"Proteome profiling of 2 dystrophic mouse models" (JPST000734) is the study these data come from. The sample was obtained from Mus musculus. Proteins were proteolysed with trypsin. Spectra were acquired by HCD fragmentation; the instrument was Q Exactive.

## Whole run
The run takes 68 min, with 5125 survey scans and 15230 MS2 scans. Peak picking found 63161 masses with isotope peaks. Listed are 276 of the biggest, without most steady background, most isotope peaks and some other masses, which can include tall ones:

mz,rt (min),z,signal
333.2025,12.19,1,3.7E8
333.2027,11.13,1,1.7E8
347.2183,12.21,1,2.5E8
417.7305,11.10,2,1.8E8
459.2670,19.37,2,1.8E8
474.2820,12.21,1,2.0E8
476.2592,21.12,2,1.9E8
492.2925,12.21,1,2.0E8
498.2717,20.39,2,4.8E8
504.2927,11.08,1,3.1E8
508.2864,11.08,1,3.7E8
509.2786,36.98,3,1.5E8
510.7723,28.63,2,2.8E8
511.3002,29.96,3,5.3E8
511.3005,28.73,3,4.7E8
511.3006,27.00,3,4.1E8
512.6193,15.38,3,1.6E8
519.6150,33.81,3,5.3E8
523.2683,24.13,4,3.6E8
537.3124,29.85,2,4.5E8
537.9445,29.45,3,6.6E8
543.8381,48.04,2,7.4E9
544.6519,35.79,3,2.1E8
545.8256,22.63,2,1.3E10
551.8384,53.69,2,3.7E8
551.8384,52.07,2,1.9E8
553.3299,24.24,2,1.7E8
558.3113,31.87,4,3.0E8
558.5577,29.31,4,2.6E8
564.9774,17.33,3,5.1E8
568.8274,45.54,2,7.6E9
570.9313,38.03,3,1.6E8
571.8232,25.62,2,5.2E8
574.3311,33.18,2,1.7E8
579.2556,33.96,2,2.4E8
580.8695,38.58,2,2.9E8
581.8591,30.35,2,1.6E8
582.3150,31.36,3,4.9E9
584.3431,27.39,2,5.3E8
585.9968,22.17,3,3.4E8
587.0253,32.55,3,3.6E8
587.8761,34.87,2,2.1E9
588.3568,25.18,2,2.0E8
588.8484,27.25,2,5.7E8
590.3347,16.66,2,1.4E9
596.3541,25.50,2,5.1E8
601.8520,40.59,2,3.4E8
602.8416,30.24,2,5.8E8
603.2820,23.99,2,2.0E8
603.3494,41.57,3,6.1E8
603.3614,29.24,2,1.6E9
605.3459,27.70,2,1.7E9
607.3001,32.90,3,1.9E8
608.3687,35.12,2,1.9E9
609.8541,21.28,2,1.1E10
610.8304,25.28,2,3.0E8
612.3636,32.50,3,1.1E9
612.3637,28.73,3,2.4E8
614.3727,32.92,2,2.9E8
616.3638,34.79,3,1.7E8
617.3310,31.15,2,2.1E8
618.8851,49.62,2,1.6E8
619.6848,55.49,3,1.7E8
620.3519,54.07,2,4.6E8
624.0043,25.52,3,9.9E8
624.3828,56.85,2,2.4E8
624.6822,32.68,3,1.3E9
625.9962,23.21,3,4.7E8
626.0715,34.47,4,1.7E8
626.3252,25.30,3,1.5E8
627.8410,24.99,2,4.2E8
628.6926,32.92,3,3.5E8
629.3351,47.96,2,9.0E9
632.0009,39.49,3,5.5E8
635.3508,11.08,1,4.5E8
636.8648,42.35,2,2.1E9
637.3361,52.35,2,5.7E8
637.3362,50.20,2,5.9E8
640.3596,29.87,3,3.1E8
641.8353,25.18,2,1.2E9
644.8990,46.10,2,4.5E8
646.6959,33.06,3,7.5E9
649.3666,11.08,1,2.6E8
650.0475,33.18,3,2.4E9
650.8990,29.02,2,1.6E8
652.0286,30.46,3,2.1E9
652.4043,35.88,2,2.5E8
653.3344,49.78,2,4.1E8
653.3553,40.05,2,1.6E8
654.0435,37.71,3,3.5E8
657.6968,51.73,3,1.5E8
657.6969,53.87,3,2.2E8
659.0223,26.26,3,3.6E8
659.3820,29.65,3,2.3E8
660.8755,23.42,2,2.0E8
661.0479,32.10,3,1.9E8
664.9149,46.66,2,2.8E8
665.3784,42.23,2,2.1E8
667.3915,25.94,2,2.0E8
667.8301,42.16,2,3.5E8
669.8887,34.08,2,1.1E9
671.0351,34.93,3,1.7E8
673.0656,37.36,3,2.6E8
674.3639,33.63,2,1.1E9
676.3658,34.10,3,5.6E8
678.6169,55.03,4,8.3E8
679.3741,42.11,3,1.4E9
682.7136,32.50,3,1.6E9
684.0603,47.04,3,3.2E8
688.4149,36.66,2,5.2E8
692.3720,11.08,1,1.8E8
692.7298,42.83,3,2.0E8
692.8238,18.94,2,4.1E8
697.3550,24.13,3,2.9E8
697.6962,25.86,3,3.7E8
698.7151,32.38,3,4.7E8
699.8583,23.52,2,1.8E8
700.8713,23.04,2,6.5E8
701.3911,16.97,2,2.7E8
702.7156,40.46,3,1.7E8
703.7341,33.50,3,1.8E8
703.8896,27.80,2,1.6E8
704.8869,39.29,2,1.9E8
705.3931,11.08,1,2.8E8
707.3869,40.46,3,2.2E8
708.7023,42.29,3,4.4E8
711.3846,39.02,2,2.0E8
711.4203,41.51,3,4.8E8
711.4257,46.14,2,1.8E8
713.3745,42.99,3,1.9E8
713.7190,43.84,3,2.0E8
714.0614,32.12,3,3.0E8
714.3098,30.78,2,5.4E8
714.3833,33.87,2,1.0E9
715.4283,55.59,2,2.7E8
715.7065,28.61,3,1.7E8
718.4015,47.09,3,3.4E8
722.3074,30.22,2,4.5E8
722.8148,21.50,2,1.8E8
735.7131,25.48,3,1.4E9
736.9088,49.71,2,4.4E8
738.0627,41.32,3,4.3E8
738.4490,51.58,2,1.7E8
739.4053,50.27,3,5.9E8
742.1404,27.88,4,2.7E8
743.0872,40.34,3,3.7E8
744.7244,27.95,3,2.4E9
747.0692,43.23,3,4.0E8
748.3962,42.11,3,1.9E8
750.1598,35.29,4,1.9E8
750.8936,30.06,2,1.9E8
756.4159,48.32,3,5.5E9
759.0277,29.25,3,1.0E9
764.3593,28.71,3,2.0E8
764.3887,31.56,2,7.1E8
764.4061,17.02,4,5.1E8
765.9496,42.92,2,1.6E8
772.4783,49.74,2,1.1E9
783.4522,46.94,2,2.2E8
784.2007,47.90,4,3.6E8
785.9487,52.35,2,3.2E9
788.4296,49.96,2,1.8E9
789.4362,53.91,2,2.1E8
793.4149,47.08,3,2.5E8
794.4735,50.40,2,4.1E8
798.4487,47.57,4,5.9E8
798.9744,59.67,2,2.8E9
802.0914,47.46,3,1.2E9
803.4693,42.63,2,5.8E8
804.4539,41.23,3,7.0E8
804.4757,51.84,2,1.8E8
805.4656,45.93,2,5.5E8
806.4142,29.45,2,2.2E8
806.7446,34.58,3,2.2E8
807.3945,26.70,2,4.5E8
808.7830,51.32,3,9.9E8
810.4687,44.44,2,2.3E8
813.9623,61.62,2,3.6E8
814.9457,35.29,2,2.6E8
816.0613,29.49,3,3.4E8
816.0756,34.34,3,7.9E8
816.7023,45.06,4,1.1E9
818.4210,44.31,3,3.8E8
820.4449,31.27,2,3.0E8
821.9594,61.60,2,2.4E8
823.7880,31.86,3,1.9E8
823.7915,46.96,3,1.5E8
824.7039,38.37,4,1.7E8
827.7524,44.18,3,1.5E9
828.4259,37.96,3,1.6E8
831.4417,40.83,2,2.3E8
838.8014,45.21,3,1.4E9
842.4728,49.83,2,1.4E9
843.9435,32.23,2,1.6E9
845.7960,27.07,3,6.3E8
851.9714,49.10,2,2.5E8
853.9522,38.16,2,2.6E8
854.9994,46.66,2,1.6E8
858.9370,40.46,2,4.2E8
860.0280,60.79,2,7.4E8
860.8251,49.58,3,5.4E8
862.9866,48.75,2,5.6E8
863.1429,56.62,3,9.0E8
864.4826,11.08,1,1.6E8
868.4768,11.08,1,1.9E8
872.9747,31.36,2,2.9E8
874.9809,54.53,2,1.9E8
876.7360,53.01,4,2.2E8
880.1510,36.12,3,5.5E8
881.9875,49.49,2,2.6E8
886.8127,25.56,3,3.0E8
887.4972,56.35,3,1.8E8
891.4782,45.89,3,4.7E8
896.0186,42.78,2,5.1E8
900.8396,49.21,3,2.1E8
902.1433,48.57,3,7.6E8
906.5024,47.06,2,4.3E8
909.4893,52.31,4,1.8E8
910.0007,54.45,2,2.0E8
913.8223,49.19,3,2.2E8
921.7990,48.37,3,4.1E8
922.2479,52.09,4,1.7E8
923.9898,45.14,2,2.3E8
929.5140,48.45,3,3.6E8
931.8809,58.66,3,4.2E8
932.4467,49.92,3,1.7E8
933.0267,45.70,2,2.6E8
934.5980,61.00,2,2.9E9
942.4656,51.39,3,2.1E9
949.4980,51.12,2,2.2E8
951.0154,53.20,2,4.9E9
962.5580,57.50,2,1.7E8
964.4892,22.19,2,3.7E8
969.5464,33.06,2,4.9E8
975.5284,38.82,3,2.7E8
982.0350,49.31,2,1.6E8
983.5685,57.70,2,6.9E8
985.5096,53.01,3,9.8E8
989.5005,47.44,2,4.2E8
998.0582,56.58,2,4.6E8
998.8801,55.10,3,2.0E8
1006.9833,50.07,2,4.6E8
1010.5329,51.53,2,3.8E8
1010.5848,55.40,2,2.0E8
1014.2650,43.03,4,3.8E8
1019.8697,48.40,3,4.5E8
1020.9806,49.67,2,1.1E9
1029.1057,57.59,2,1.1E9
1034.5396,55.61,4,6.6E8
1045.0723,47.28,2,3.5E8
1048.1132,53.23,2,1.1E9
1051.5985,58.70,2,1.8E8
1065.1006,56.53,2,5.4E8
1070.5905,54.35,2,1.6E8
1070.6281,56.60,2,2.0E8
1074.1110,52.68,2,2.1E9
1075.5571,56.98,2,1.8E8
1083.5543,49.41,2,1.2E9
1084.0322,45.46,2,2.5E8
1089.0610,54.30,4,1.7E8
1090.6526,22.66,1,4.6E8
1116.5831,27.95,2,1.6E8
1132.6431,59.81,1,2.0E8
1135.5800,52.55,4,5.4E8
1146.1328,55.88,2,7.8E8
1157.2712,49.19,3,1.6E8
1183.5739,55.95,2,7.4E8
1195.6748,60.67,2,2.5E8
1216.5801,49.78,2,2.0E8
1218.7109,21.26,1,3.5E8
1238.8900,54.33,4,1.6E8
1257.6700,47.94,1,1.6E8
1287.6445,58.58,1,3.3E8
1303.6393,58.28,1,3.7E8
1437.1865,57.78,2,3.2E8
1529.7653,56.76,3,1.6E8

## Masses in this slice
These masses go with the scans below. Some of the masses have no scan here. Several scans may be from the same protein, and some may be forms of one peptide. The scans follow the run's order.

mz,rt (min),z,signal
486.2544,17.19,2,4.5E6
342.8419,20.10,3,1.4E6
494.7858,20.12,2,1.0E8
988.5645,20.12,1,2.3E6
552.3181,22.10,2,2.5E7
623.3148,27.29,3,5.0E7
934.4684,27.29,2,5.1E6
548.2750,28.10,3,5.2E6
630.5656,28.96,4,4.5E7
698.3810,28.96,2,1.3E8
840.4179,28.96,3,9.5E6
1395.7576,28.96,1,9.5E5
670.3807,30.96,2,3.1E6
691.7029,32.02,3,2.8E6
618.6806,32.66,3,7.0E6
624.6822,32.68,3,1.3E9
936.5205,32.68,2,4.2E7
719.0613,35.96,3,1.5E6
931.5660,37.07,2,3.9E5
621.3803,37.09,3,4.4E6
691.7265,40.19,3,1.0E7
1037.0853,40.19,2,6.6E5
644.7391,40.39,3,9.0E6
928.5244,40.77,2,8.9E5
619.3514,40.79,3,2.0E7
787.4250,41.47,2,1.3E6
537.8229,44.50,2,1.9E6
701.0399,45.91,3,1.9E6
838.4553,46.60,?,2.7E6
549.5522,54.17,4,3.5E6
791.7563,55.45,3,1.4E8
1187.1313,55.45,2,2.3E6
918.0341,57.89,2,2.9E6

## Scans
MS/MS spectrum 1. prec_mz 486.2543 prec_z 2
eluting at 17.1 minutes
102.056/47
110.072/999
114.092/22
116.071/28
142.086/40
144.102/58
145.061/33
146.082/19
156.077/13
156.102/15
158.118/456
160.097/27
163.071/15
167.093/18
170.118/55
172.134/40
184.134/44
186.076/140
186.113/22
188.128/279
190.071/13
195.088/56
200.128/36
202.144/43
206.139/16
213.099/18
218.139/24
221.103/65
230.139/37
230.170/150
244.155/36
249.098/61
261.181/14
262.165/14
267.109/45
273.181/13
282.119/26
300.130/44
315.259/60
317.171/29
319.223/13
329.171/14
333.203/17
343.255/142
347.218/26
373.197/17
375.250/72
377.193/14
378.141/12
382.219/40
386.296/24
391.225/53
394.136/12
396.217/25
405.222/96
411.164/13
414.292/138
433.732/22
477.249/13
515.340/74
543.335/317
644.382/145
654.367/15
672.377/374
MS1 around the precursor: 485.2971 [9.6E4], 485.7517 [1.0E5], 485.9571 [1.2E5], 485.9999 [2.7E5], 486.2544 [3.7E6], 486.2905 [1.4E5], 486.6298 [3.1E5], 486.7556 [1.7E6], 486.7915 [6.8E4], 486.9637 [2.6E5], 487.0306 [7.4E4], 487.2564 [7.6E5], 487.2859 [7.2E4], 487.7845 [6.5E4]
Potential peptides:
1. [+229.1629]-LAEEHGS - secure
Source protein: ATP synthase F(1) complex catalytic subunit beta, mitochondrial (Atp5f1b, P56480)
Peak annotations: 110.07 [immonium H], 672.38 [b4], 543.34 [b3], 230.17 [cleaved tag], 644.38 [a4], 343.26 [b1], 414.29 [b2], 405.22 [b5(2+)], 515.34 [a3], 249.10 [internal-EH-H2O], 315.26 [a1], 195.09 [internal-HG], 102.06 [immonium E], 267.11 [internal-EH], 300.13 [y3], 145.06 [y2-H2O], 282.12 [y3-H2O], 396.22 [b5-H2O(2+)], 386.30 [a2], 433.73 [b6(2+)], 167.09 [internal-HG-CO], 654.37 [b4-H2O], 163.07 [y2], 477.25 [p-H2O(2+)], 411.16 [y4-H2O]

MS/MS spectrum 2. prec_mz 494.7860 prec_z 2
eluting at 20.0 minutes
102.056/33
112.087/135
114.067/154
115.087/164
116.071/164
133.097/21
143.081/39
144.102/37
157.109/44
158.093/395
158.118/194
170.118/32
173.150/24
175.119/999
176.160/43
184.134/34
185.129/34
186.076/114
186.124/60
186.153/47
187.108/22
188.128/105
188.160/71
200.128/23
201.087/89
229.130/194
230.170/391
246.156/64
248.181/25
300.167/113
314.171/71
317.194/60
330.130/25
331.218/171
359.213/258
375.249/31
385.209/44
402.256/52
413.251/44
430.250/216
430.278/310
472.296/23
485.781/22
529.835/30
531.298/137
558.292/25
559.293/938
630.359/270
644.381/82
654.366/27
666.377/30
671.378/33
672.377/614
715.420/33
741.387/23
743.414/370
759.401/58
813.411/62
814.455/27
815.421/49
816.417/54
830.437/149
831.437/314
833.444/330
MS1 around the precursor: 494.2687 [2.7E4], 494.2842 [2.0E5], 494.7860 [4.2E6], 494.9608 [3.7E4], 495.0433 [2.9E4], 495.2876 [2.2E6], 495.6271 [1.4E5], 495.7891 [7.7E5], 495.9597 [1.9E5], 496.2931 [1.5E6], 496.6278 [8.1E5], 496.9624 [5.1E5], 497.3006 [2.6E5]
Potential peptides:
1. [+229.1629]-EAELAAR - secure
Source protein: Protein NDRG2 (Ndrg2, Q9QYG0)
Peak annotations: 175.12 [y1], 559.29 [b3], 672.38 [b4], 158.09 [y1-NH3], 230.17 [cleaved tag], 743.41 [b5], 430.28 [y4], 630.36 [y6], 359.21 [b1], 430.25 [b2], 229.13 [y2-NH3], 331.22 [a1], 115.09 [internal-AA-CO], 531.30 [a3], 112.09 [immonium R-NH3], 300.17 [y3-NH3], 201.09 [internal-AE], 644.38 [a4], 314.17 [internal-AEL], 246.16 [y2], 317.19 [y3], 402.26 [a2], 157.11 [y1-H2O], 385.21 [internal-AELA], 413.25 [y4-NH3], 143.08 [internal-AA], 185.13 [internal-LA], 715.42 [a5], 102.06 [immonium E], 654.37 [b4-H2O], 814.46 [b6], 485.78 [p-H2O(2+)]

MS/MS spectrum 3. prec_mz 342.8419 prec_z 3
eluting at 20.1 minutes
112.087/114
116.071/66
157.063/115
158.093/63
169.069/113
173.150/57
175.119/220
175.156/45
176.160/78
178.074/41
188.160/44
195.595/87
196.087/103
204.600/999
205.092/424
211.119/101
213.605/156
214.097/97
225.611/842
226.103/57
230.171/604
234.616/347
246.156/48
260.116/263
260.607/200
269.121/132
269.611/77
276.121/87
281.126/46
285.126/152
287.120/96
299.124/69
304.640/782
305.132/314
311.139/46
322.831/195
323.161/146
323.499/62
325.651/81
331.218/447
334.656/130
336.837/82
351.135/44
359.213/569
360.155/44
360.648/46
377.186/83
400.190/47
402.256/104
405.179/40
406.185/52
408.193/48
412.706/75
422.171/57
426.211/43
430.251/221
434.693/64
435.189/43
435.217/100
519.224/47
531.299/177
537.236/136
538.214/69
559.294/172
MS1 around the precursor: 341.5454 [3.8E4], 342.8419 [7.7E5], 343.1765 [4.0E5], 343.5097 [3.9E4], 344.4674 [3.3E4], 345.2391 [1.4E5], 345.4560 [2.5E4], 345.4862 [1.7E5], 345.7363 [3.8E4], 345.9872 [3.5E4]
Potential peptides: unknown

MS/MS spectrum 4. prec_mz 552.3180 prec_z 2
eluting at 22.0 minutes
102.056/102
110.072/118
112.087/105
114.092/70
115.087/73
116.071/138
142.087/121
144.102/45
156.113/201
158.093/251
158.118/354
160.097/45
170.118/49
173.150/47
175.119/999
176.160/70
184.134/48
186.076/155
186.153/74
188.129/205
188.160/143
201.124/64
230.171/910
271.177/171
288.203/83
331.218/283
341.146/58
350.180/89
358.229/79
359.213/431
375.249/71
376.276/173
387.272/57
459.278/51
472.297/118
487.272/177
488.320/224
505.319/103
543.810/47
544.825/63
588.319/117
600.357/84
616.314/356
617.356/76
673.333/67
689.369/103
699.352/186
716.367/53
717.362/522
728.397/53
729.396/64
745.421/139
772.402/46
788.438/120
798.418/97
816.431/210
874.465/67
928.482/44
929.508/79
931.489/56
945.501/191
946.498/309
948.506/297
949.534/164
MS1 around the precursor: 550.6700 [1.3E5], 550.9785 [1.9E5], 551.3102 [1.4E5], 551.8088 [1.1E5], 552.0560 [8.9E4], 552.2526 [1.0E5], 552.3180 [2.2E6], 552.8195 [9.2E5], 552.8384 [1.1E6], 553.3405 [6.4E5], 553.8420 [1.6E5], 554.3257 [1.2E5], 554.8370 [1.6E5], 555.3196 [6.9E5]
Potential peptides:
1. [+229.1629]-EQETVLR - secure
Source protein: Titin (Ttn, A2ASS6)
Peak annotations: 175.12 [y1], 230.17 [cleaved tag], 717.36 [b4], 359.21 [b1], 616.31 [b3], 331.22 [a1], 158.09 [y1-NH3], 488.32 [y4], 816.43 [b5], 699.35 [b4-H2O], 487.27 [b2], 271.18 [y2-NH3], 745.42 [y6], 788.44 [a5], 588.32 [a3], 112.09 [immonium R-NH3], 689.37 [a4], 102.06 [immonium E], 798.42 [b5-H2O], 288.20 [y2], 929.51 [b6], 617.36 [y5], 201.12 [internal-TV], 387.27 [y3], 728.40 [y6-NH3], 459.28 [a2]

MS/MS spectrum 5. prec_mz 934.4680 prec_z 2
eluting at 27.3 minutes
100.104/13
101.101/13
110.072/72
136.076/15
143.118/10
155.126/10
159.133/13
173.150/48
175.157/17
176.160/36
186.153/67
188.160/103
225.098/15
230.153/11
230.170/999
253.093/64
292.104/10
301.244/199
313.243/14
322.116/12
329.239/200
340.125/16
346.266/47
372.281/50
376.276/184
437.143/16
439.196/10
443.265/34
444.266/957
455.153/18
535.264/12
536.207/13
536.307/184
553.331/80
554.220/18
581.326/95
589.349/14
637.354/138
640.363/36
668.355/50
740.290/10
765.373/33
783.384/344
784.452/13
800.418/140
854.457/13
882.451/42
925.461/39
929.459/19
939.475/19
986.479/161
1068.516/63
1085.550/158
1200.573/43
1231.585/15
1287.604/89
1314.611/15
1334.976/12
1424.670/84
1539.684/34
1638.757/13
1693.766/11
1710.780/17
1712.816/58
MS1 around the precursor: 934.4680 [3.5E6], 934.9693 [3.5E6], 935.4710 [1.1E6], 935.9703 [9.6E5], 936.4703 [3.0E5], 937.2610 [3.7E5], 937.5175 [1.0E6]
Potential peptides:
1. [+229.1629]-VDHSDVGEYTC[+57.0215]K[+229.1629] - secure
Source protein: Titin (Ttn, A2ASS6)
Peak annotations: 230.17 [cleaved tag], 444.27 [b2], 783.38 [b5], 329.24 [b1], 301.24 [a1], 376.28 [y1], 536.31 [y2], 986.48 [y6], 1085.55 [y7], 800.42 [y4], 637.35 [y3], 581.33 [b3], 1287.60 [y9], 1424.67 [y10], 553.33 [a3], 110.07 [immonium H], 253.09 [internal-DH], 1068.52 [b8], 668.36 [b4], 1200.57 [y8], 882.45 [b6], 925.46 [p-H2O(2+)], 640.36 [a4], 1539.68 [y11], 765.37 [b5-H2O], 939.48 [b7], 929.46 [y5], 455.15 [internal-DHSD], 340.13 [internal-DHS], 225.10 [internal-HS], 136.08 [immonium Y], 1231.59 [b9], 1314.61 [b10-H2O], 854.46 [a6], 322.12 [internal-DHS-H2O], 439.20 [internal-HSDV]

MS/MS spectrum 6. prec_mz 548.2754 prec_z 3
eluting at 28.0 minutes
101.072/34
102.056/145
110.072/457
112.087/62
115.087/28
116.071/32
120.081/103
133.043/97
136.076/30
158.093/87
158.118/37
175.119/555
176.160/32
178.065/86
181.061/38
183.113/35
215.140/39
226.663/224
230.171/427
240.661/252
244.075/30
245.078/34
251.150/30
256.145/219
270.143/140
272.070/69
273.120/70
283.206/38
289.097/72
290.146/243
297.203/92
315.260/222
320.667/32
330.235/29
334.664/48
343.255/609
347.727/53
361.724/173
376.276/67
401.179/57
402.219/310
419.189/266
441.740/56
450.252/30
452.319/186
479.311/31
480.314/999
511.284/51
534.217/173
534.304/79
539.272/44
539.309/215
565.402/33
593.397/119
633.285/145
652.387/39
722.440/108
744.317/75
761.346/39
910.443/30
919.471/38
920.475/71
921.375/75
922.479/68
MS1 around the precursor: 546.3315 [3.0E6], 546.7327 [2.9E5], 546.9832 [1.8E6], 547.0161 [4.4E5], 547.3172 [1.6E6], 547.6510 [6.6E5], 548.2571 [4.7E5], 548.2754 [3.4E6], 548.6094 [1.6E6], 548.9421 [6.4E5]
Potential peptides:
1. [+229.1629]-IHLEC[+57.0215]QVDEDR - secure
Source protein: Titin (Ttn, A2ASS6)
Peak annotations: 480.31 [b2], 343.26 [b1], 175.12 [y1], 110.07 [immonium H], 230.17 [cleaved tag], 419.19 [y3], 240.66 [b2(2+)], 290.15 [y2], 315.26 [a1], 452.32 [a2], 361.72 [b4(2+)], 534.22 [y4], 633.29 [y5], 102.06 [immonium E], 593.40 [b3], 722.44 [b4], 133.04 [immonium C(cam)], 297.20 [b3(2+)], 158.09 [y1-NH3], 921.38 [y7], 744.32 [y6-NH3], 289.10 [internal-C[+57.0215]Q], 273.12 [y2-NH3], 112.09 [immonium R-NH3], 401.18 [y3-H2O], 441.74 [b5(2+)], 761.35 [y6], 245.08 [internal-DE], 101.07 [immonium Q], 565.40 [a3], 251.15 [internal-HL]

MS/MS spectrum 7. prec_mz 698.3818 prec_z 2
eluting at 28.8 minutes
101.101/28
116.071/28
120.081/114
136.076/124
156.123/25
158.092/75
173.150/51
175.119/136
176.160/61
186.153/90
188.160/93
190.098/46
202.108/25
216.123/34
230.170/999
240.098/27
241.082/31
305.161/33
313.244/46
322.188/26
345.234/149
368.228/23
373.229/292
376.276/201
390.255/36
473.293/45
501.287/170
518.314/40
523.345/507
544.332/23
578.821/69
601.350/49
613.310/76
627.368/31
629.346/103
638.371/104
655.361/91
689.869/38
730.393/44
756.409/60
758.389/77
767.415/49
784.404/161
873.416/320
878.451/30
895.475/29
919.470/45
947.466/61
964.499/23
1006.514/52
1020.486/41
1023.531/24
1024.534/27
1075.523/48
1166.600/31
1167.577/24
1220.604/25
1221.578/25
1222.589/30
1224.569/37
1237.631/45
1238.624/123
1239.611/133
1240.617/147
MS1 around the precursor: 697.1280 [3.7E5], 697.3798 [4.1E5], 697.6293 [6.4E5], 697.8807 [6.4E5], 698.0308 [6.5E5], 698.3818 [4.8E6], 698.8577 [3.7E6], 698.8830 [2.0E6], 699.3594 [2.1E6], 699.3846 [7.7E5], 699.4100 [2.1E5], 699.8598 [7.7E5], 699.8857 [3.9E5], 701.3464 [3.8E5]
Potential peptides:
1. [+229.1629]-E[+14.0157]QQEDFK[+229.1629] - probable
Source protein: Myosin light chain 1/3, skeletal muscle isoform (Myl1, P05977)
Peak annotations: 230.17 [cleaved tag], 523.35 [y2], 873.42 [b5], 373.23 [b1], 376.28 [y1], 501.29 [b2], 345.23 [a1], 120.08 [immonium F], 638.37 [y3], 629.35 [b3], 758.39 [b4], 767.42 [y4], 601.35 [a3], 473.29 [a2], 730.39 [a4], 1020.49 [b6], 689.87 [p-NH3(2+)], 878.45 [y5-NH3], 895.48 [y5], 1024.53 [y6 iso1], 1023.53 [y6]

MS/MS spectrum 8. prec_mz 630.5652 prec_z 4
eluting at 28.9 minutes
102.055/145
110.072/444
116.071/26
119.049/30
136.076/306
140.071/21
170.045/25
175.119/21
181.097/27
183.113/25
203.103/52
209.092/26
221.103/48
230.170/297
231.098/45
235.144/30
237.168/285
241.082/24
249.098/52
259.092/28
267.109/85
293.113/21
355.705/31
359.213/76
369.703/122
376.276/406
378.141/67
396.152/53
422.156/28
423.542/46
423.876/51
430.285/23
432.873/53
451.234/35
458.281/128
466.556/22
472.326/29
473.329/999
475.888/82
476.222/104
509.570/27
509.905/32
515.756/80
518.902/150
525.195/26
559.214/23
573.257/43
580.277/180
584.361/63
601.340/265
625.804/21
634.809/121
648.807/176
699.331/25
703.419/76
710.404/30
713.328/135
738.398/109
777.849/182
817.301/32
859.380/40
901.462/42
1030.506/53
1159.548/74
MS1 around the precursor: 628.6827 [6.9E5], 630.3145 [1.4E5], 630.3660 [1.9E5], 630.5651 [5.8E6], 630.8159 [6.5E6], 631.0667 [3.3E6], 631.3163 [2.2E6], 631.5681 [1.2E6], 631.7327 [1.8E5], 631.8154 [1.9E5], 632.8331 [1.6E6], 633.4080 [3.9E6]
Potential peptides:
1. [+229.1629]-EVE[+14.0157]HYEEHEEYVTEPK[+229.1629] - probable
Source protein: Titin (Ttn, A2ASS6)
Peak annotations: 473.33 [y2], 110.07 [immonium H], 376.28 [y1], 136.08 [immonium Y], 230.17 [cleaved tag], 237.17 [y2(2+)], 601.34 [b3], 777.85 [b10(2+)], 580.28 [b7(2+)], 648.81 [b8(2+)], 518.90 [b10(3+)], 102.06 [immonium E], 713.33 [b9(2+)], 458.28 [b2], 369.70 [b4(2+)], 738.40 [b4], 476.22 [b9(3+) iso1], 267.11 [internal-EH], 475.89 [b9(3+)], 515.76 [b6(2+)], 703.42 [y4], 359.21 [b1], 1159.55 [b7], 378.14 [internal-EEH-H2O], 584.36 [y3-H2O], 432.87 [b8(3+)], 1030.51 [b6], 396.15 [internal-EEH], 249.10 [internal-EH-H2O], 203.10 [internal-TE-CO], 231.10 [internal-TE], 573.26 [b11(3+)], 901.46 [b5], 859.38 [b11(2+)], 451.23 [b5(2+)], 710.40 [a4], 422.16 [internal-YEE], 259.09 [internal-EE], 525.20 [internal-EEHE], 241.08 [internal-EE-H2O], 430.29 [a2], 559.21 [internal-HYEE], 293.11 [internal-YE]

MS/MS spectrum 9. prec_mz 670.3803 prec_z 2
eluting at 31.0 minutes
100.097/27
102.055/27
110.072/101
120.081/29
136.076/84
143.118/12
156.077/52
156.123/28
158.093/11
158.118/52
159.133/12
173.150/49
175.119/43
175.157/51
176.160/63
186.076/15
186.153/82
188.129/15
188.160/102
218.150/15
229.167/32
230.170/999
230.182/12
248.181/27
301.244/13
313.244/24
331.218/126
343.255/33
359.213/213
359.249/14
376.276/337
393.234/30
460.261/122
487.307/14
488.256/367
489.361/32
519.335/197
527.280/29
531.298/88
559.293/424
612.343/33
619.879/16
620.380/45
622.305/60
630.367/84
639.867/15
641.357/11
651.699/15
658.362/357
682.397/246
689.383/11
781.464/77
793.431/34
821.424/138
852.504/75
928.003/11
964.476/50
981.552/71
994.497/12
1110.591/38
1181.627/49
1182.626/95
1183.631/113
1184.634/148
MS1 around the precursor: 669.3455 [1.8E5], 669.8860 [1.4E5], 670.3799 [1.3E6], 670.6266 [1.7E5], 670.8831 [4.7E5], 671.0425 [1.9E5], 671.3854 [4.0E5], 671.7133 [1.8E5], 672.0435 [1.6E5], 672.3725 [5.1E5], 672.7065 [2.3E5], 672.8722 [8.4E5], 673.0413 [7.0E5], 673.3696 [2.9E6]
Potential peptides:
1. [+229.1629]-EEAVYE[+14.0157]K[+229.1629] - probable
Source protein: Titin (Ttn, A2ASS6)
Peak annotations: 230.17 [cleaved tag], 559.29 [b3], 488.26 [b2], 658.36 [b4], 376.28 [y1], 682.40 [y3], 359.21 [b1], 519.34 [y2], 821.42 [b5], 331.22 [a1], 460.26 [a2], 531.30 [a3], 136.08 [immonium Y], 630.37 [a4], 781.46 [y4], 852.50 [y5], 981.55 [y6], 964.48 [b6], 793.43 [a5], 102.06 [immonium E], 359.25 [y1-NH3]

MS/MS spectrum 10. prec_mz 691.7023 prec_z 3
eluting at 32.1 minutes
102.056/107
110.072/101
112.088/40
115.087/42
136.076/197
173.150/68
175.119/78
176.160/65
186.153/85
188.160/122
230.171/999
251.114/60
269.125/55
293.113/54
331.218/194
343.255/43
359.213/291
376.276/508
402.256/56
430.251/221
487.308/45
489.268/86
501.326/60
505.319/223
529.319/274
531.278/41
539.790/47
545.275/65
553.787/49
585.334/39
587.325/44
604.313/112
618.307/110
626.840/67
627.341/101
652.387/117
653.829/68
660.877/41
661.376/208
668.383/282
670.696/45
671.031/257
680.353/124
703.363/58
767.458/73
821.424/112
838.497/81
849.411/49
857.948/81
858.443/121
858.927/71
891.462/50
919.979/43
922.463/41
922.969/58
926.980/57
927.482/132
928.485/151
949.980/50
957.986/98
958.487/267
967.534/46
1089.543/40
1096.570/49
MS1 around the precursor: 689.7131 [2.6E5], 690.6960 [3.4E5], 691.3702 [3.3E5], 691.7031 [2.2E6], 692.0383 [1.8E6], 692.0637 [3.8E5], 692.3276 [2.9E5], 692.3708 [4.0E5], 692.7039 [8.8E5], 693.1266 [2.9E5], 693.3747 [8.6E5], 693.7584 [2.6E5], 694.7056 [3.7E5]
Potential peptides:
1. [+229.1629]-EAVYEREEAVYEK[+229.1629] - secure
Source protein: Titin (Ttn, A2ASS6)
Peak annotations: 230.17 [cleaved tag], 376.28 [y1], 359.21 [b1], 668.38 [y3], 529.32 [b3], 505.32 [y2], 430.25 [b2], 136.08 [immonium Y], 331.22 [a1], 858.44 [y12(2+) iso1], 821.42 [b5], 618.31 [b8(2+)], 102.06 [immonium E], 627.34 [y8(2+) iso1], 489.27 [b6(2+)], 857.95 [y12(2+)], 838.50 [y5], 767.46 [y4], 653.83 [b9(2+)], 626.84 [y8(2+)], 545.28 [b7-NH3(2+)], 501.33 [a3], 703.36 [b10(2+)], 402.26 [a2], 293.11 [internal-YE], 1096.57 [y7], 849.41 [b12(2+)], 553.79 [b7(2+)], 539.79 [y7-H2O(2+)], 967.53 [y6], 487.31 [y2-H2O], 112.09 [immonium R-NH3], 1089.54 [b7-NH3]

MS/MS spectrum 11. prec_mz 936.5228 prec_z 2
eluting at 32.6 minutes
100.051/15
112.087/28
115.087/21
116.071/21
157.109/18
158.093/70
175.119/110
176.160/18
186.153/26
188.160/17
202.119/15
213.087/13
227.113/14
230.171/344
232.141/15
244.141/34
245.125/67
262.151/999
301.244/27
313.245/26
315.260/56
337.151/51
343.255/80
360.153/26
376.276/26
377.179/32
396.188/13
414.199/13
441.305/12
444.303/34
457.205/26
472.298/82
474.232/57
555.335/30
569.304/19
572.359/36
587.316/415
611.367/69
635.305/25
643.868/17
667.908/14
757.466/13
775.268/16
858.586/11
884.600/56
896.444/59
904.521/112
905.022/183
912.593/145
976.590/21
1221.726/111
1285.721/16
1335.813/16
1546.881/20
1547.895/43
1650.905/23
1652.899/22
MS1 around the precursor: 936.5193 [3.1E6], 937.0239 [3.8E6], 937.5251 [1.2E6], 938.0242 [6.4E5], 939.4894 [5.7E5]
Potential peptides:
1. [+229.1629]-LEM[+15.9949]K[+229.1629]PPDIPDSR - secure
Source protein: Titin (Ttn, A2ASS6)
Peak annotations: 262.15 [y2], 587.32 [y5], 230.17 [cleaved tag], 905.02 [p-CH4SO(2+) iso1], 912.59 [b4-CH4SO], 904.52 [p-CH4SO(2+)], 1221.73 [b7-CH4SO], 175.12 [y1], 472.30 [b2], 343.26 [b1], 158.09 [y1-NH3], 245.13 [y2-NH3], 896.44 [y8], 474.23 [y4], 315.26 [a1], 444.30 [a2], 244.14 [y2-H2O], 377.18 [y3], 555.34 [b3-CH4SO], 112.09 [immonium R-NH3], 457.21 [y4-NH3], 360.15 [y3-NH3], 635.31 [internal-PPDIPD], 976.59 [b4], 1546.88 [b10-CH4SO], 569.30 [y5-H2O], 157.11 [y1-H2O], 1285.72 [b7], 213.09 [internal-PD]

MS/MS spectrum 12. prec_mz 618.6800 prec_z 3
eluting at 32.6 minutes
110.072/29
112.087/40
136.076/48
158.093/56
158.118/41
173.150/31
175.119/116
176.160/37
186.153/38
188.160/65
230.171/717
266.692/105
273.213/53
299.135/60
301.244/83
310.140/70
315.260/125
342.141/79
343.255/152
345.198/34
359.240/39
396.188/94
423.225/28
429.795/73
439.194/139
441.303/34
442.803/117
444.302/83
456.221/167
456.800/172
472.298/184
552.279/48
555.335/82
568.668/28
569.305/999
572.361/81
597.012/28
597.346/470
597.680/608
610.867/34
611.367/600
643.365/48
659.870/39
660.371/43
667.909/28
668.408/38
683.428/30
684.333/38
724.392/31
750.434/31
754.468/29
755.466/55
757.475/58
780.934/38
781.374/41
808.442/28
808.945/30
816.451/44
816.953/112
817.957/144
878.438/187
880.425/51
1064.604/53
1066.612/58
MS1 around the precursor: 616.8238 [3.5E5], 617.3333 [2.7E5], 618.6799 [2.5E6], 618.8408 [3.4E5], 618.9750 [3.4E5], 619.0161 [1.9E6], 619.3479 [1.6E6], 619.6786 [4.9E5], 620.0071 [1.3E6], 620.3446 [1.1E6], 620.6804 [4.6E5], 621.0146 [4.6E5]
Relative to scan 11, the neutral mass is about 18.01 Da lighter. The peaks in common include scan 11's b1, b2 and y1. Moved by the same mass: scan 11's y4 to 456.22, y5 to 569.31, y8 to 878.44.
Potential peptides:
1. [+229.1629]-LEM[+15.9949]K[+229.1629]PPDIPD[-18.0106]SR - favoured
2. [+229.1629]-LEM[+15.9949]K[+229.1629]PPDIPDS[-18.0106]R - outside chance
Source protein: Titin (Ttn, A2ASS6)
Peak annotations (first sequence): 569.31 [y5], 230.17 [cleaved tag], 597.68 [p-CH4SO(3+) iso1], 597.35 [p-CH4SO(3+)], 878.44 [y8], 472.30 [b2], 456.22 [y4], 343.26 [b1], 439.19 [y4-NH3], 315.26 [a1], 175.12 [y1], 444.30 [a2], 555.34 [b3-CH4SO], 342.14 [y3-NH3], 310.14 [internal-PPD], 158.09 [y1-NH3], 552.28 [y5-NH3], 643.37 [b7(2+)], 112.09 [immonium R-NH3], 684.33 [y6], 423.23 [internal-PPDI]

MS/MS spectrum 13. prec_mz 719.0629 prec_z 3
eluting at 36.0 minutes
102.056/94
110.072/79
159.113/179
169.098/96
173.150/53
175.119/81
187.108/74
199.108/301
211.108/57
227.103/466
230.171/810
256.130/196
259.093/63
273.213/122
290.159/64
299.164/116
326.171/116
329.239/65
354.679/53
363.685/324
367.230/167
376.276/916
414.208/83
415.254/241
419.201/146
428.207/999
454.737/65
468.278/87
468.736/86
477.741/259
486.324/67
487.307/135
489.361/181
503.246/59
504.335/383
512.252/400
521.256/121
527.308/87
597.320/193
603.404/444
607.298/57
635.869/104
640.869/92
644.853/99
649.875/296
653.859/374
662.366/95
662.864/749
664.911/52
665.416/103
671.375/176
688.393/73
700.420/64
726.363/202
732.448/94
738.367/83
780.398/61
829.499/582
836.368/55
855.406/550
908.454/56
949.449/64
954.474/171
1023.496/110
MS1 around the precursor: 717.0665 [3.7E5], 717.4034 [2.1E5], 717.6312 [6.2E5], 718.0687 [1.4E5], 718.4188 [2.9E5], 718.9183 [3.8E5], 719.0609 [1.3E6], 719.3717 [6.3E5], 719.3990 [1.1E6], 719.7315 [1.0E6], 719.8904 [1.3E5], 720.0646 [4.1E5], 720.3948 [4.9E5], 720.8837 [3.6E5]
Potential peptides:
1. [+229.1629]-HTEEEVSVSVPEVQK[+229.1629] - secure
Source protein: Titin (Ttn, A2ASS6)
Peak annotations: 428.21 [b5(2+)], 376.28 [y1], 230.17 [cleaved tag], 829.50 [y5], 855.41 [b5], 227.10 [internal-PE], 603.40 [y3], 512.25 [b7-H2O(2+)], 504.34 [y2], 363.69 [b4(2+)], 199.11 [internal-PE-CO], 477.74 [b6(2+)], 415.25 [y5(2+)], 726.36 [b4], 597.32 [b3], 159.11 [internal-VS-CO], 954.47 [b6], 367.23 [b1], 419.20 [b5-H2O(2+)], 487.31 [y2-NH3], 521.26 [b7(2+)], 299.16 [b3(2+)], 326.17 [internal-VPE], 1023.50 [b7-H2O], 169.10 [internal-VS-H2O], 732.45 [y4], 102.06 [immonium E], 468.28 [b2], 468.74 [b6-H2O(2+)], 110.07 [immonium H], 187.11 [internal-VS], 486.32 [y2-H2O], 290.16 [b3-H2O(2+)], 259.09 [internal-EE], 354.68 [b4-H2O(2+)]

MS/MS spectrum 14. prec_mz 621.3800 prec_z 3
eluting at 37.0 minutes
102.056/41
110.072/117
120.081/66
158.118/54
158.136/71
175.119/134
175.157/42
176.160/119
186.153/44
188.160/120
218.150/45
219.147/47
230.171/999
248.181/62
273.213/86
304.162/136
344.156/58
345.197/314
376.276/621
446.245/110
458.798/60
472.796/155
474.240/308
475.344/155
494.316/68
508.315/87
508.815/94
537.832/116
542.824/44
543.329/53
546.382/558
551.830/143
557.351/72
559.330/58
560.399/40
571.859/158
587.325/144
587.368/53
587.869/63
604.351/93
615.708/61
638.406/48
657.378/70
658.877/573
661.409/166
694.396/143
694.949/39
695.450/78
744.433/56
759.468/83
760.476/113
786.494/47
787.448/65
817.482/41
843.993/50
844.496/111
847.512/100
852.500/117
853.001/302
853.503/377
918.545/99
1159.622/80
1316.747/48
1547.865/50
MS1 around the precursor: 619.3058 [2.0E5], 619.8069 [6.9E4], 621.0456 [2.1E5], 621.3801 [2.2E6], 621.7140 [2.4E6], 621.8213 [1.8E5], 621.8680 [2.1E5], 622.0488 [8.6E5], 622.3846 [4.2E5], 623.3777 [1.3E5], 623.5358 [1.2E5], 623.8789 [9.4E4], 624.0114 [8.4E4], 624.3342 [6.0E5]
Potential peptides:
1. [+229.1629]-DELK[+229.1629]ASVDAVK[+229.1629] - secure
Source protein: Collagen alpha-1(VI) chain (Col6a1, Q04857)
Peak annotations: 230.17 [cleaved tag], 376.28 [y1], 658.88 [b8(2+)], 546.38 [y3], 345.20 [b1], 474.24 [b2], 661.41 [y4], 472.80 [b4(2+)], 475.34 [y2], 587.33 [b3], 694.40 [b9(2+)], 551.83 [b6(2+)], 760.48 [y5], 446.25 [a2], 847.51 [y6], 918.55 [y7], 508.82 [b5(2+) iso1], 508.32 [b5(2+)], 759.47 [y10(2+)], 615.71 [p-NH3(3+)], 559.33 [a3], 543.33 [b6-H2O(2+) iso1], 638.41 [y8(2+)], 1316.75 [b8], 542.82 [b6-H2O(2+)], 102.06 [immonium E], 694.95 [y9(2+)]

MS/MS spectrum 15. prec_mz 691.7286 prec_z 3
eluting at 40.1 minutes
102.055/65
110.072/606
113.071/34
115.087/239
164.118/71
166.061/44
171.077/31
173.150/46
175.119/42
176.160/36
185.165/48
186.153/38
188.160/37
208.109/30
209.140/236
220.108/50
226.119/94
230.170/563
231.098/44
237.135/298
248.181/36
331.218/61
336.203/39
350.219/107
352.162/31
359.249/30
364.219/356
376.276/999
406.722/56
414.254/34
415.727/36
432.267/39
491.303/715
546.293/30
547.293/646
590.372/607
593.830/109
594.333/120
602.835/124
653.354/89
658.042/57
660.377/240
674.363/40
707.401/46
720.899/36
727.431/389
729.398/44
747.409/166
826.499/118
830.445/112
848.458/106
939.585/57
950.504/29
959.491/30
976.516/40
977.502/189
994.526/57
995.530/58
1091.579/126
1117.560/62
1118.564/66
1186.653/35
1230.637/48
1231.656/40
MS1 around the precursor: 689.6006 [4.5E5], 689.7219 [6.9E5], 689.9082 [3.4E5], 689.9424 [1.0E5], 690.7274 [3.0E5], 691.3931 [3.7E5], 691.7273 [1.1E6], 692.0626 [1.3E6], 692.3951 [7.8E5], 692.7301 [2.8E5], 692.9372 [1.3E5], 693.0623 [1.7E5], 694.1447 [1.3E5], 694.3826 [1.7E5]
Potential peptides:
1. [+229.1629]-TTDISTERLVHVDK[+229.1629] as its M+1 isotope - probable
Source protein: Titin (Ttn, A2ASS6)
Peak annotations: 376.28 [y1], 491.30 [y2], 547.29 [b3], 590.37 [y3], 110.07 [immonium H], 230.17 [cleaved tag], 727.43 [y4], 364.22 [y4(2+)], 237.14 [internal-VH], 660.38 [b4], 209.14 [internal-VH-CO], 977.50 [b7], 747.41 [b5], 826.50 [y5], 830.45 [b6-H2O], 350.22 [internal-LVH], 848.46 [b6], 102.06 [immonium E], 331.22 [b1], 939.59 [y6], 231.10 [internal-TE], 729.40 [b5-H2O], 336.20 [internal-VHV], 432.27 [b2], 414.25 [b2-H2O], 352.16 [internal-HVD], 959.49 [b7-H2O], 359.25 [y1-NH3]

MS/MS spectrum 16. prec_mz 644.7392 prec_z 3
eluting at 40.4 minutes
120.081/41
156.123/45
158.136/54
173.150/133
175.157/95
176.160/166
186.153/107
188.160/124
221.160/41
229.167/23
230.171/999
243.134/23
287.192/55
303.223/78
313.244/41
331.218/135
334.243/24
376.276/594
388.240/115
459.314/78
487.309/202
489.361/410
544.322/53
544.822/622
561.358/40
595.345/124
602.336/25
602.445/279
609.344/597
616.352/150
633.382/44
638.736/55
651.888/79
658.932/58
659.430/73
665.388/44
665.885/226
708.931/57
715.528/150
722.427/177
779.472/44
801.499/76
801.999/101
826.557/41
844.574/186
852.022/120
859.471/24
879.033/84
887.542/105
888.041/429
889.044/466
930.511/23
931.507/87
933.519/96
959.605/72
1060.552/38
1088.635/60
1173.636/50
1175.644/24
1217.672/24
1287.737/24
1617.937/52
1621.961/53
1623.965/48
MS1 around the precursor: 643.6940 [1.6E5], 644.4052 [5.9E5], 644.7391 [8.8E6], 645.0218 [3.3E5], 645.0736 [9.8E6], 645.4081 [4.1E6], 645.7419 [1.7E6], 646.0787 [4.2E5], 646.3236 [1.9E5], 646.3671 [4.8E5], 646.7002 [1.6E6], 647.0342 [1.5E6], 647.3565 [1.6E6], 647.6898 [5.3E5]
Potential peptides:
1. [+229.1629]-TGVEK[+229.1629]DEIILK[+229.1629] - secure
Source protein: Titin (Ttn, A2ASS6)
Peak annotations: 230.17 [cleaved tag], 544.82 [b6(2+)], 609.34 [b7(2+)], 376.28 [y1], 489.36 [y2], 602.45 [y3], 665.89 [b8(2+)], 487.31 [b3], 844.57 [y5], 722.43 [b9(2+)], 715.53 [y4], 616.35 [b4], 331.22 [b1], 388.24 [b2], 802.00 [y10(2+) iso1], 303.22 [a1], 459.31 [a3], 801.50 [y10(2+)], 659.43 [y7(2+) iso1], 959.61 [y6], 1088.64 [b6], 658.93 [y7(2+)], 638.74 [p-H2O(3+)], 826.56 [y5-H2O], 602.34 [internal-EK[+229.1629]D], 1217.67 [b7], 243.13 [internal-EI]

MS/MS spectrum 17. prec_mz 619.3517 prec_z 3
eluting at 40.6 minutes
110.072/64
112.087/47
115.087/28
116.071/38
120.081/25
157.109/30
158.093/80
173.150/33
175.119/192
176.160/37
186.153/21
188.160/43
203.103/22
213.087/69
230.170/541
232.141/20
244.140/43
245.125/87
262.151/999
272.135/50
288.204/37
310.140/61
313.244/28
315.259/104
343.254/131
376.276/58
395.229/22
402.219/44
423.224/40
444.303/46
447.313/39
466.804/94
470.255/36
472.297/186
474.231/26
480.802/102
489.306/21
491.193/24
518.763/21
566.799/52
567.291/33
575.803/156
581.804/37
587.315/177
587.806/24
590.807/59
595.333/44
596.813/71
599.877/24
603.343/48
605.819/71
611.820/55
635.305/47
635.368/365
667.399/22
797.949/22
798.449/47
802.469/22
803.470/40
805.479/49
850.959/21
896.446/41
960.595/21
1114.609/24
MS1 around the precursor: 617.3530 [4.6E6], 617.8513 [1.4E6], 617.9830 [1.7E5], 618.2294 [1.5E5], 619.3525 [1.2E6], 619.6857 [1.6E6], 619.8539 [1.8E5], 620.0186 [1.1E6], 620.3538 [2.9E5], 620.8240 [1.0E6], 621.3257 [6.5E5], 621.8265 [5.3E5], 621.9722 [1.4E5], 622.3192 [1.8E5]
Compared with scan 11, the neutral mass is about 16.00 Da lighter. Shared peaks include scan 11's b1, b2, y1, y2, y4, y5 and y8. Moved by the same mass: scan 11's b4 to 960.60.
Potential peptides:
1. [+229.1629]-LEMK[+229.1629]PPDIPDSR - secure
Source protein: Titin (Ttn, A2ASS6)
Peak annotations: 262.15 [y2], 230.17 [cleaved tag], 635.37 [b7(2+)], 175.12 [y1], 472.30 [b2], 587.32 [y5], 343.25 [b1], 315.26 [a1], 480.80 [b4(2+)], 245.13 [y2-NH3], 158.09 [y1-NH3], 213.09 [internal-PD], 310.14 [internal-PPD], 603.34 [b3], 112.09 [immonium R-NH3], 635.31 [internal-PPDIPD], 444.30 [a2], 244.14 [y2-H2O], 896.45 [y8], 423.22 [internal-PPDI], 157.11 [y1-H2O], 474.23 [y4], 667.40 [internal-K[+229.1629]PPD], 797.95 [b10(2+)], 489.31 [internal-MK[+229.1629]], 960.60 [b4]

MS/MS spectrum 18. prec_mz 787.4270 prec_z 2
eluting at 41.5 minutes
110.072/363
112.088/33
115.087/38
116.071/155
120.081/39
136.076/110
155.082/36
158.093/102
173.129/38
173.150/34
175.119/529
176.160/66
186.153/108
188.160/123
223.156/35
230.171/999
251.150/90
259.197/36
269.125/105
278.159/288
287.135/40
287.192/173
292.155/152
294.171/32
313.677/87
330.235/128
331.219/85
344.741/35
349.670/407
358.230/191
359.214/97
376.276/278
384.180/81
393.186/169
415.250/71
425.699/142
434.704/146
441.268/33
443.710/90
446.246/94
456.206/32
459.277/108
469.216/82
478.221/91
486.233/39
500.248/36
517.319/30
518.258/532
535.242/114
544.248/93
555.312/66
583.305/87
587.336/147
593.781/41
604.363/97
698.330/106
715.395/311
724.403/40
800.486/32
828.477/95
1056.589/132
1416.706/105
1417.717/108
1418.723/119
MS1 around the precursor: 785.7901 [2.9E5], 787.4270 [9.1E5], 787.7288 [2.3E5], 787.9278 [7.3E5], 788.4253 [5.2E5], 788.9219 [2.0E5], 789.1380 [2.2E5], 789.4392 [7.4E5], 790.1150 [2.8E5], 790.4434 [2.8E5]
Potential peptides:
1. [+229.1629]-GATQQILDE[+14.0157]AER - favoured
2. [+229.1629]-GATQQILDEAE[+14.0157]R - outside chance
Source protein: T-complex protein 1 subunit beta (Cct2, P80314)
Peak annotations (first sequence): 230.17 [cleaved tag], 518.26 [y4], 175.12 [y1], 715.40 [b5], 358.23 [b2], 287.19 [b1], 587.34 [b4], 1056.59 [b8], 330.24 [a2], 459.28 [b3], 158.09 [y1-NH3], 828.48 [b6], 287.14 [y2-NH3], 259.20 [a1], 500.25 [y4-H2O], 112.09 [immonium R-NH3], 441.27 [b3-H2O], 800.49 [a6]

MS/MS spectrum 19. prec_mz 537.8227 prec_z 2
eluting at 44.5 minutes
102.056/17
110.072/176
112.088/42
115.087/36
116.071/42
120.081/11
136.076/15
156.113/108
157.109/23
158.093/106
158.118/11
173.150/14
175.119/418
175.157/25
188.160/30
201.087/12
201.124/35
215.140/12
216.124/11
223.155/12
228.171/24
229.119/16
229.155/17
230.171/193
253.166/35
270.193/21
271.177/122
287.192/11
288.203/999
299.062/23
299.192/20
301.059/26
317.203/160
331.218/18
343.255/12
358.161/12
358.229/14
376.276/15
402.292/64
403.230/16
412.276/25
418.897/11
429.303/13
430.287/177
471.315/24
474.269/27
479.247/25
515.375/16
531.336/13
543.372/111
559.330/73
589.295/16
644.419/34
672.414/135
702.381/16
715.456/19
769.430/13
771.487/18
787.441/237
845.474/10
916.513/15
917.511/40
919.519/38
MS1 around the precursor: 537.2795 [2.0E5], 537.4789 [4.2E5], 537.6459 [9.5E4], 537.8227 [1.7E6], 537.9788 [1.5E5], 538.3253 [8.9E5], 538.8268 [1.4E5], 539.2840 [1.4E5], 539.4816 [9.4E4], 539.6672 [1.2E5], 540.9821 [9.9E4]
Potential peptides:
1. [+229.1629]-SILEDLR - probable
2. [+229.1629]-SLLEDIR - outside chance
3. [+229.1629]-SIIEDLR - outside chance
Source protein: Fibrinogen beta chain (Fgb, Q8K0E8) (or a close relative)
Peak annotations (first sequence): 288.20 [y2], 175.12 [y1], 787.44 [b5], 230.17 [cleaved tag], 430.29 [b2], 317.20 [b1], 672.41 [b4], 271.18 [y2-NH3], 543.37 [b3], 158.09 [y1-NH3], 402.29 [a2], 112.09 [immonium R-NH3], 201.12 [internal-DL-CO], 644.42 [a4], 412.28 [b2-H2O], 157.11 [y1-H2O], 270.19 [y2-H2O], 102.06 [immonium E], 515.38 [a3], 229.12 [internal-DL], 403.23 [y3], 769.43 [b5-H2O], 358.16 [internal-LED]

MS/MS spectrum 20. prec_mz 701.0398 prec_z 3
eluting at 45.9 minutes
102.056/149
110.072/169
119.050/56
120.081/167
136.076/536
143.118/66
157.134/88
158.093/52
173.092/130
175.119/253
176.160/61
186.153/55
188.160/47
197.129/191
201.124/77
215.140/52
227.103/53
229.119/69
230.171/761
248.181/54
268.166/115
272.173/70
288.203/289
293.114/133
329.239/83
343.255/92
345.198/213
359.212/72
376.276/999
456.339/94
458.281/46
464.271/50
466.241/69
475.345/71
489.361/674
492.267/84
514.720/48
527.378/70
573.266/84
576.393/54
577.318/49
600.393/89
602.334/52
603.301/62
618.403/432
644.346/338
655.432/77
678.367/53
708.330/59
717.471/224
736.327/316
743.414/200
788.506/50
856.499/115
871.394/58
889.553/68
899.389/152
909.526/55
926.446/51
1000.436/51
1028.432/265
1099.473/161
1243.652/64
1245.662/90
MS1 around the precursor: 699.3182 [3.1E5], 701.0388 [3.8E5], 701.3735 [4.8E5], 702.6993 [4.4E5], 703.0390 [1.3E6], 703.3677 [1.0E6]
Potential peptides:
1. RTEEGYYEAITAVELK[+229.1629] - secure
Source protein: Titin (Ttn, A2ASS6)
Peak annotations: 376.28 [y1], 230.17 [cleaved tag], 489.36 [y2], 136.08 [immonium Y], 618.40 [y3], 736.33 [b6], 1028.43 [b8], 717.47 [y4], 197.13 [internal-IT-H2O], 1099.47 [b9], 899.39 [b7], 102.06 [immonium E], 293.11 [internal-YE], 173.09 [internal-TA], 600.39 [y3-H2O], 573.27 [b5], 201.12 [internal-VE-CO], 229.12 [internal-VE], 889.55 [y6], 708.33 [a6], 871.39 [a7], 215.14 [internal-IT], 1000.44 [a8], 788.51 [y5], 514.72 [b8(2+)]

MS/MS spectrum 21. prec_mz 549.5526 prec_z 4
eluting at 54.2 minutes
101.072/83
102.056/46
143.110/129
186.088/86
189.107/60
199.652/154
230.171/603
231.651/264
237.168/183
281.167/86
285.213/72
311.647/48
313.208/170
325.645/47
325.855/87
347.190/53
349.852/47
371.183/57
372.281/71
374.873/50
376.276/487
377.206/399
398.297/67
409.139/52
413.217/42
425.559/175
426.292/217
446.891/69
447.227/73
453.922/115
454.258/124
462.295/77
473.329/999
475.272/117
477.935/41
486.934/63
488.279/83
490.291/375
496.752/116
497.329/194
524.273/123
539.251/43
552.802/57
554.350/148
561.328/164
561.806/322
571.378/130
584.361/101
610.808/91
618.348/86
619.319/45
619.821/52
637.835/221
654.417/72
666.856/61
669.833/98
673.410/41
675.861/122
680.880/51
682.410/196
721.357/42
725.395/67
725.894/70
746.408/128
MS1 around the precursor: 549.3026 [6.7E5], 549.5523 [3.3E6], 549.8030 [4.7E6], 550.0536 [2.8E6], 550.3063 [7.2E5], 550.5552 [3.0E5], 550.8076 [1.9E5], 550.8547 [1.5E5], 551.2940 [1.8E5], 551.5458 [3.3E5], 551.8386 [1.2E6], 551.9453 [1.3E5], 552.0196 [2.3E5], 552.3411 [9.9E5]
Potential peptides:
1. [+229.1629]-M[+15.9949]IAGQVLDINLAAEPK[+229.1629] plus a calcium ion in place of two protons (+37.947 Da), site not determined - probable
Source protein: Heterogeneous nuclear ribonucleoproteins C1/C2 (Hnrnpc, Q9Z204)
Peak annotations: 473.33 [y2], 230.17 [cleaved tag], 376.28 [y1], 377.21 [b1], 490.29 [b2], 426.29 [b2-CH4SO], 682.41 [b5-CH4SO], 497.33 [b3-CH4SO], 237.17 [y2(2+)], 561.33 [b3], 554.35 [b4-CH4SO], 746.41 [b5], 675.86 [y10(2+)], 584.36 [y3-H2O], 610.81 [y9-NH3(2+)], 618.35 [b4], 101.07 [immonium Q], 462.30 [a2], 725.89 [y11(2+) iso1], 725.40 [y11(2+)], 666.86 [y10-H2O(2+)], 619.82 [y9(2+) iso1], 102.06 [immonium E], 619.32 [y9(2+)], 673.41 [y4]

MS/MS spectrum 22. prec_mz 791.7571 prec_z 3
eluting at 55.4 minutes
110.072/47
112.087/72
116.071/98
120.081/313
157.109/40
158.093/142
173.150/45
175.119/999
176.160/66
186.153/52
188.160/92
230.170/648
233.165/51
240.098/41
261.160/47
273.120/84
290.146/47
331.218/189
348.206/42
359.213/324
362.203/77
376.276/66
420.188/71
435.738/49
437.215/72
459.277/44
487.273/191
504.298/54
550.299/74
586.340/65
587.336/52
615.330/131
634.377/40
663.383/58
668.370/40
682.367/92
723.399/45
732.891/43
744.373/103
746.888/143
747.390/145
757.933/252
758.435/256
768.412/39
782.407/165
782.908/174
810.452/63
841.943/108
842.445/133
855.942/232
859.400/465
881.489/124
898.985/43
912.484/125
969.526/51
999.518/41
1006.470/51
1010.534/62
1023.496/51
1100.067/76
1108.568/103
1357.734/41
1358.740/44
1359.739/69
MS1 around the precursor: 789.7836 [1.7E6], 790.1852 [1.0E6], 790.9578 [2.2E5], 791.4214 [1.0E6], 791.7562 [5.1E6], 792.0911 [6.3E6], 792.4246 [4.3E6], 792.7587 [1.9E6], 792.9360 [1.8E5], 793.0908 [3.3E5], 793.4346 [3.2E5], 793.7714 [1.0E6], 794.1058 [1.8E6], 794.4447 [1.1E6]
Potential peptides:
1. [+229.1629]-EQQEDFK[+229.1629]EAFLLFDR - secure
Source protein: Myosin light chain 1/3, skeletal muscle isoform (Myl1, P05977)
Peak annotations: 175.12 [y1], 230.17 [cleaved tag], 859.40 [b5], 359.21 [b1], 120.08 [immonium F], 758.44 [y10(2+) iso1], 757.93 [y10(2+)], 855.94 [b10(2+)], 487.27 [b2], 331.22 [a1], 782.91 [b9(2+) iso1], 782.41 [b9(2+)], 747.39 [b8(2+) iso1], 746.89 [b8(2+)], 158.09 [y1-NH3], 615.33 [b3], 912.48 [b11(2+)], 881.49 [y7], 744.37 [b4], 682.37 [b7(2+)], 273.12 [y2-NH3], 1100.07 [b14(2+)], 550.30 [y4], 112.09 [immonium R-NH3], 437.22 [y3], 420.19 [y3-NH3], 810.45 [y6], 1010.53 [y8], 663.38 [y5], 587.34 [a3], 1006.47 [b6], 233.17 [internal-FL-CO], 290.15 [y2], 261.16 [internal-FL], 459.28 [a2], 999.52 [y14-NH3(2+)], 157.11 [y1-H2O], 634.38 [internal-FK[+229.1629]E]

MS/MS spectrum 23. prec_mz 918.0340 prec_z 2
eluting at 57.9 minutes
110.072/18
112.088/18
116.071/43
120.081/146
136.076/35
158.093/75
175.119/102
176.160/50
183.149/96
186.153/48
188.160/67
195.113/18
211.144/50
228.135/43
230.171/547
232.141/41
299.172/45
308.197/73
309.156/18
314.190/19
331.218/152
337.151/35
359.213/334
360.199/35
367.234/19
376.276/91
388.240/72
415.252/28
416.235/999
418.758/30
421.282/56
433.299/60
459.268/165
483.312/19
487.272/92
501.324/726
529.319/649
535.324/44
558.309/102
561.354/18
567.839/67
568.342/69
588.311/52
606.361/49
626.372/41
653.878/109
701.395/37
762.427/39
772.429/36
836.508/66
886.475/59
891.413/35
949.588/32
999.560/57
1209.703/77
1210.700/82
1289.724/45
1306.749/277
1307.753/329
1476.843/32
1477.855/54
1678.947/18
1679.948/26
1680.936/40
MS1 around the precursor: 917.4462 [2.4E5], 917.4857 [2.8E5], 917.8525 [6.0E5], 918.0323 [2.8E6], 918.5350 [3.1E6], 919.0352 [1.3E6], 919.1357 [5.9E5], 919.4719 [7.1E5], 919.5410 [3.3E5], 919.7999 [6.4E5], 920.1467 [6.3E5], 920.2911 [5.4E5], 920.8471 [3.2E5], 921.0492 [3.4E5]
Potential peptides:
1. [+229.1629]-EGLPPILNALEVQGR - secure
Source protein: ATP synthase F(1) complex catalytic subunit beta, mitochondrial (Atp5f1b, P56480)
Peak annotations: 416.24 [b2], 501.32 [a3], 529.32 [b3], 230.17 [cleaved tag], 359.21 [b1], 1307.75 [y12 iso1], 1306.75 [y12], 459.27 [y4], 331.22 [a1], 653.88 [y12(2+)], 175.12 [y1], 183.15 [internal-LP-CO], 1210.70 [y11 iso1], 1209.70 [y11], 158.09 [y1-NH3], 308.20 [internal-LPP], 388.24 [a2], 836.51 [b6], 886.48 [y8], 999.56 [y9], 421.28 [internal-LPPI], 1477.86 [y14 iso1], 588.31 [y5], 211.14 [internal-LP], 606.36 [internal-PPILNA], 299.17 [internal-LNA], 1289.72 [y12-NH3], 535.32 [internal-PPILN], 228.14 [internal-LN], 232.14 [y2], 626.37 [b4], 701.40 [y6], 772.43 [y7], 360.20 [y3], 949.59 [b7], 1476.84 [y14], 195.11 [internal-PP], 112.09 [immonium R-NH3]

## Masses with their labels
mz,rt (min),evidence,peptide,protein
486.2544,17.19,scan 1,[+229.1629]-LAEEHGS,Atp5f1b
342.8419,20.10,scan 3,unknown,-
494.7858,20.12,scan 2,[+229.1629]-EAELAAR,Ndrg2
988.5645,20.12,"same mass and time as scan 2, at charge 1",[+229.1629]-EAELAAR,Ndrg2
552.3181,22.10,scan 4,[+229.1629]-EQETVLR,Ttn
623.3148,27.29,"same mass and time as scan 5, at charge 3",[+229.1629]-VDHSDVGEYTC[+57.0215]K[+229.1629],Ttn
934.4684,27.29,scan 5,[+229.1629]-VDHSDVGEYTC[+57.0215]K[+229.1629],Ttn
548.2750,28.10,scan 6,[+229.1629]-IHLEC[+57.0215]QVDEDR,Ttn
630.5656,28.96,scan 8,[+229.1629]-EVE[+14.0157]HYEEHEEYVTEPK[+229.1629],Ttn
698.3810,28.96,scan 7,[+229.1629]-E[+14.0157]QQEDFK[+229.1629],Myl1
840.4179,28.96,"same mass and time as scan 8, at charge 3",[+229.1629]-EVE[+14.0157]HYEEHEEYVTEPK[+229.1629],Ttn
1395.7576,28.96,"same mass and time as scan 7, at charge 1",[+229.1629]-E[+14.0157]QQEDFK[+229.1629],Myl1
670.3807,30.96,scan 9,[+229.1629]-EEAVYE[+14.0157]K[+229.1629],Ttn
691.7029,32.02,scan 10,[+229.1629]-EAVYEREEAVYEK[+229.1629],Ttn
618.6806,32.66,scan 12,[+229.1629]-LEM[+15.9949]K[+229.1629]PPDIPD[-18.0106]SR (site uncertain),Ttn
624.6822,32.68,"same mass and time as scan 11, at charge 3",[+229.1629]-LEM[+15.9949]K[+229.1629]PPDIPDSR,Ttn
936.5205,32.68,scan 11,[+229.1629]-LEM[+15.9949]K[+229.1629]PPDIPDSR,Ttn
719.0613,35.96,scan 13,[+229.1629]-HTEEEVSVSVPEVQK[+229.1629],Ttn
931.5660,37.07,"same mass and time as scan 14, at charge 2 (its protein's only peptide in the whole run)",[+229.1629]-DELK[+229.1629]ASVDAVK[+229.1629],Col6a1 (rests on one peptide)
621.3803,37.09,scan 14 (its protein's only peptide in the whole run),[+229.1629]-DELK[+229.1629]ASVDAVK[+229.1629],Col6a1 (rests on one peptide)
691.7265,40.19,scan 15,[+229.1629]-TTDISTERLVHVDK[+229.1629] as its M+1 isotope,Ttn
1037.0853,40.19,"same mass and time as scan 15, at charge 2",[+229.1629]-TTDISTERLVHVDK[+229.1629] as its M+1 isotope,Ttn
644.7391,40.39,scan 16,[+229.1629]-TGVEK[+229.1629]DEIILK[+229.1629],Ttn
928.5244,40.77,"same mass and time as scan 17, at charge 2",[+229.1629]-LEMK[+229.1629]PPDIPDSR,Ttn
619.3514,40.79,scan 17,[+229.1629]-LEMK[+229.1629]PPDIPDSR,Ttn
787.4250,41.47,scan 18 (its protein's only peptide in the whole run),[+229.1629]-GATQQILDE[+14.0157]AER (site uncertain),Cct2 (rests on one peptide)
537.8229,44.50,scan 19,[+229.1629]-SILEDLR,Fgb (or a close relative)
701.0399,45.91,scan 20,RTEEGYYEAITAVELK[+229.1629],Ttn
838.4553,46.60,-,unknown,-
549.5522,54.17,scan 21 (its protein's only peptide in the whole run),[+229.1629]-M[+15.9949]IAGQVLDINLAAEPK[+229.1629] with a calcium ion in place of two protons (+37.947 Da); the site is not settled,Hnrnpc (rests on one peptide)
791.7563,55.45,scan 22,[+229.1629]-EQQEDFK[+229.1629]EAFLLFDR,Myl1
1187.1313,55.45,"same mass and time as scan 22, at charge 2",[+229.1629]-EQQEDFK[+229.1629]EAFLLFDR,Myl1
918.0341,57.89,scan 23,[+229.1629]-EGLPPILNALEVQGR,Atp5f1b

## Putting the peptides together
- Scans 1 and 23: 2 peptides of ATP synthase F(1) complex catalytic subunit beta, mitochondrial (Atp5f1b, P56480). These scans cover residues 77-91 and 523-529 of its 529 residues.
- Scans 4, 5, 6, 8, 9, 10, 11, 12, 13, 15, 16, 17 and 20: 11 peptides of Titin (Ttn, A2ASS6). These scans cover residues 669-675, 795-808, 2010-2025, 4549-4559, 7970-7981, 9818-9829, 9941-9953, 10138-10152, 10649-10664 and 13462-13472 of its 35213 residues.
- Scans 7 and 22: 2 peptides of Myosin light chain 1/3, skeletal muscle isoform (Myl1, P05977). These scans cover residues 44-58 of its 188 residues.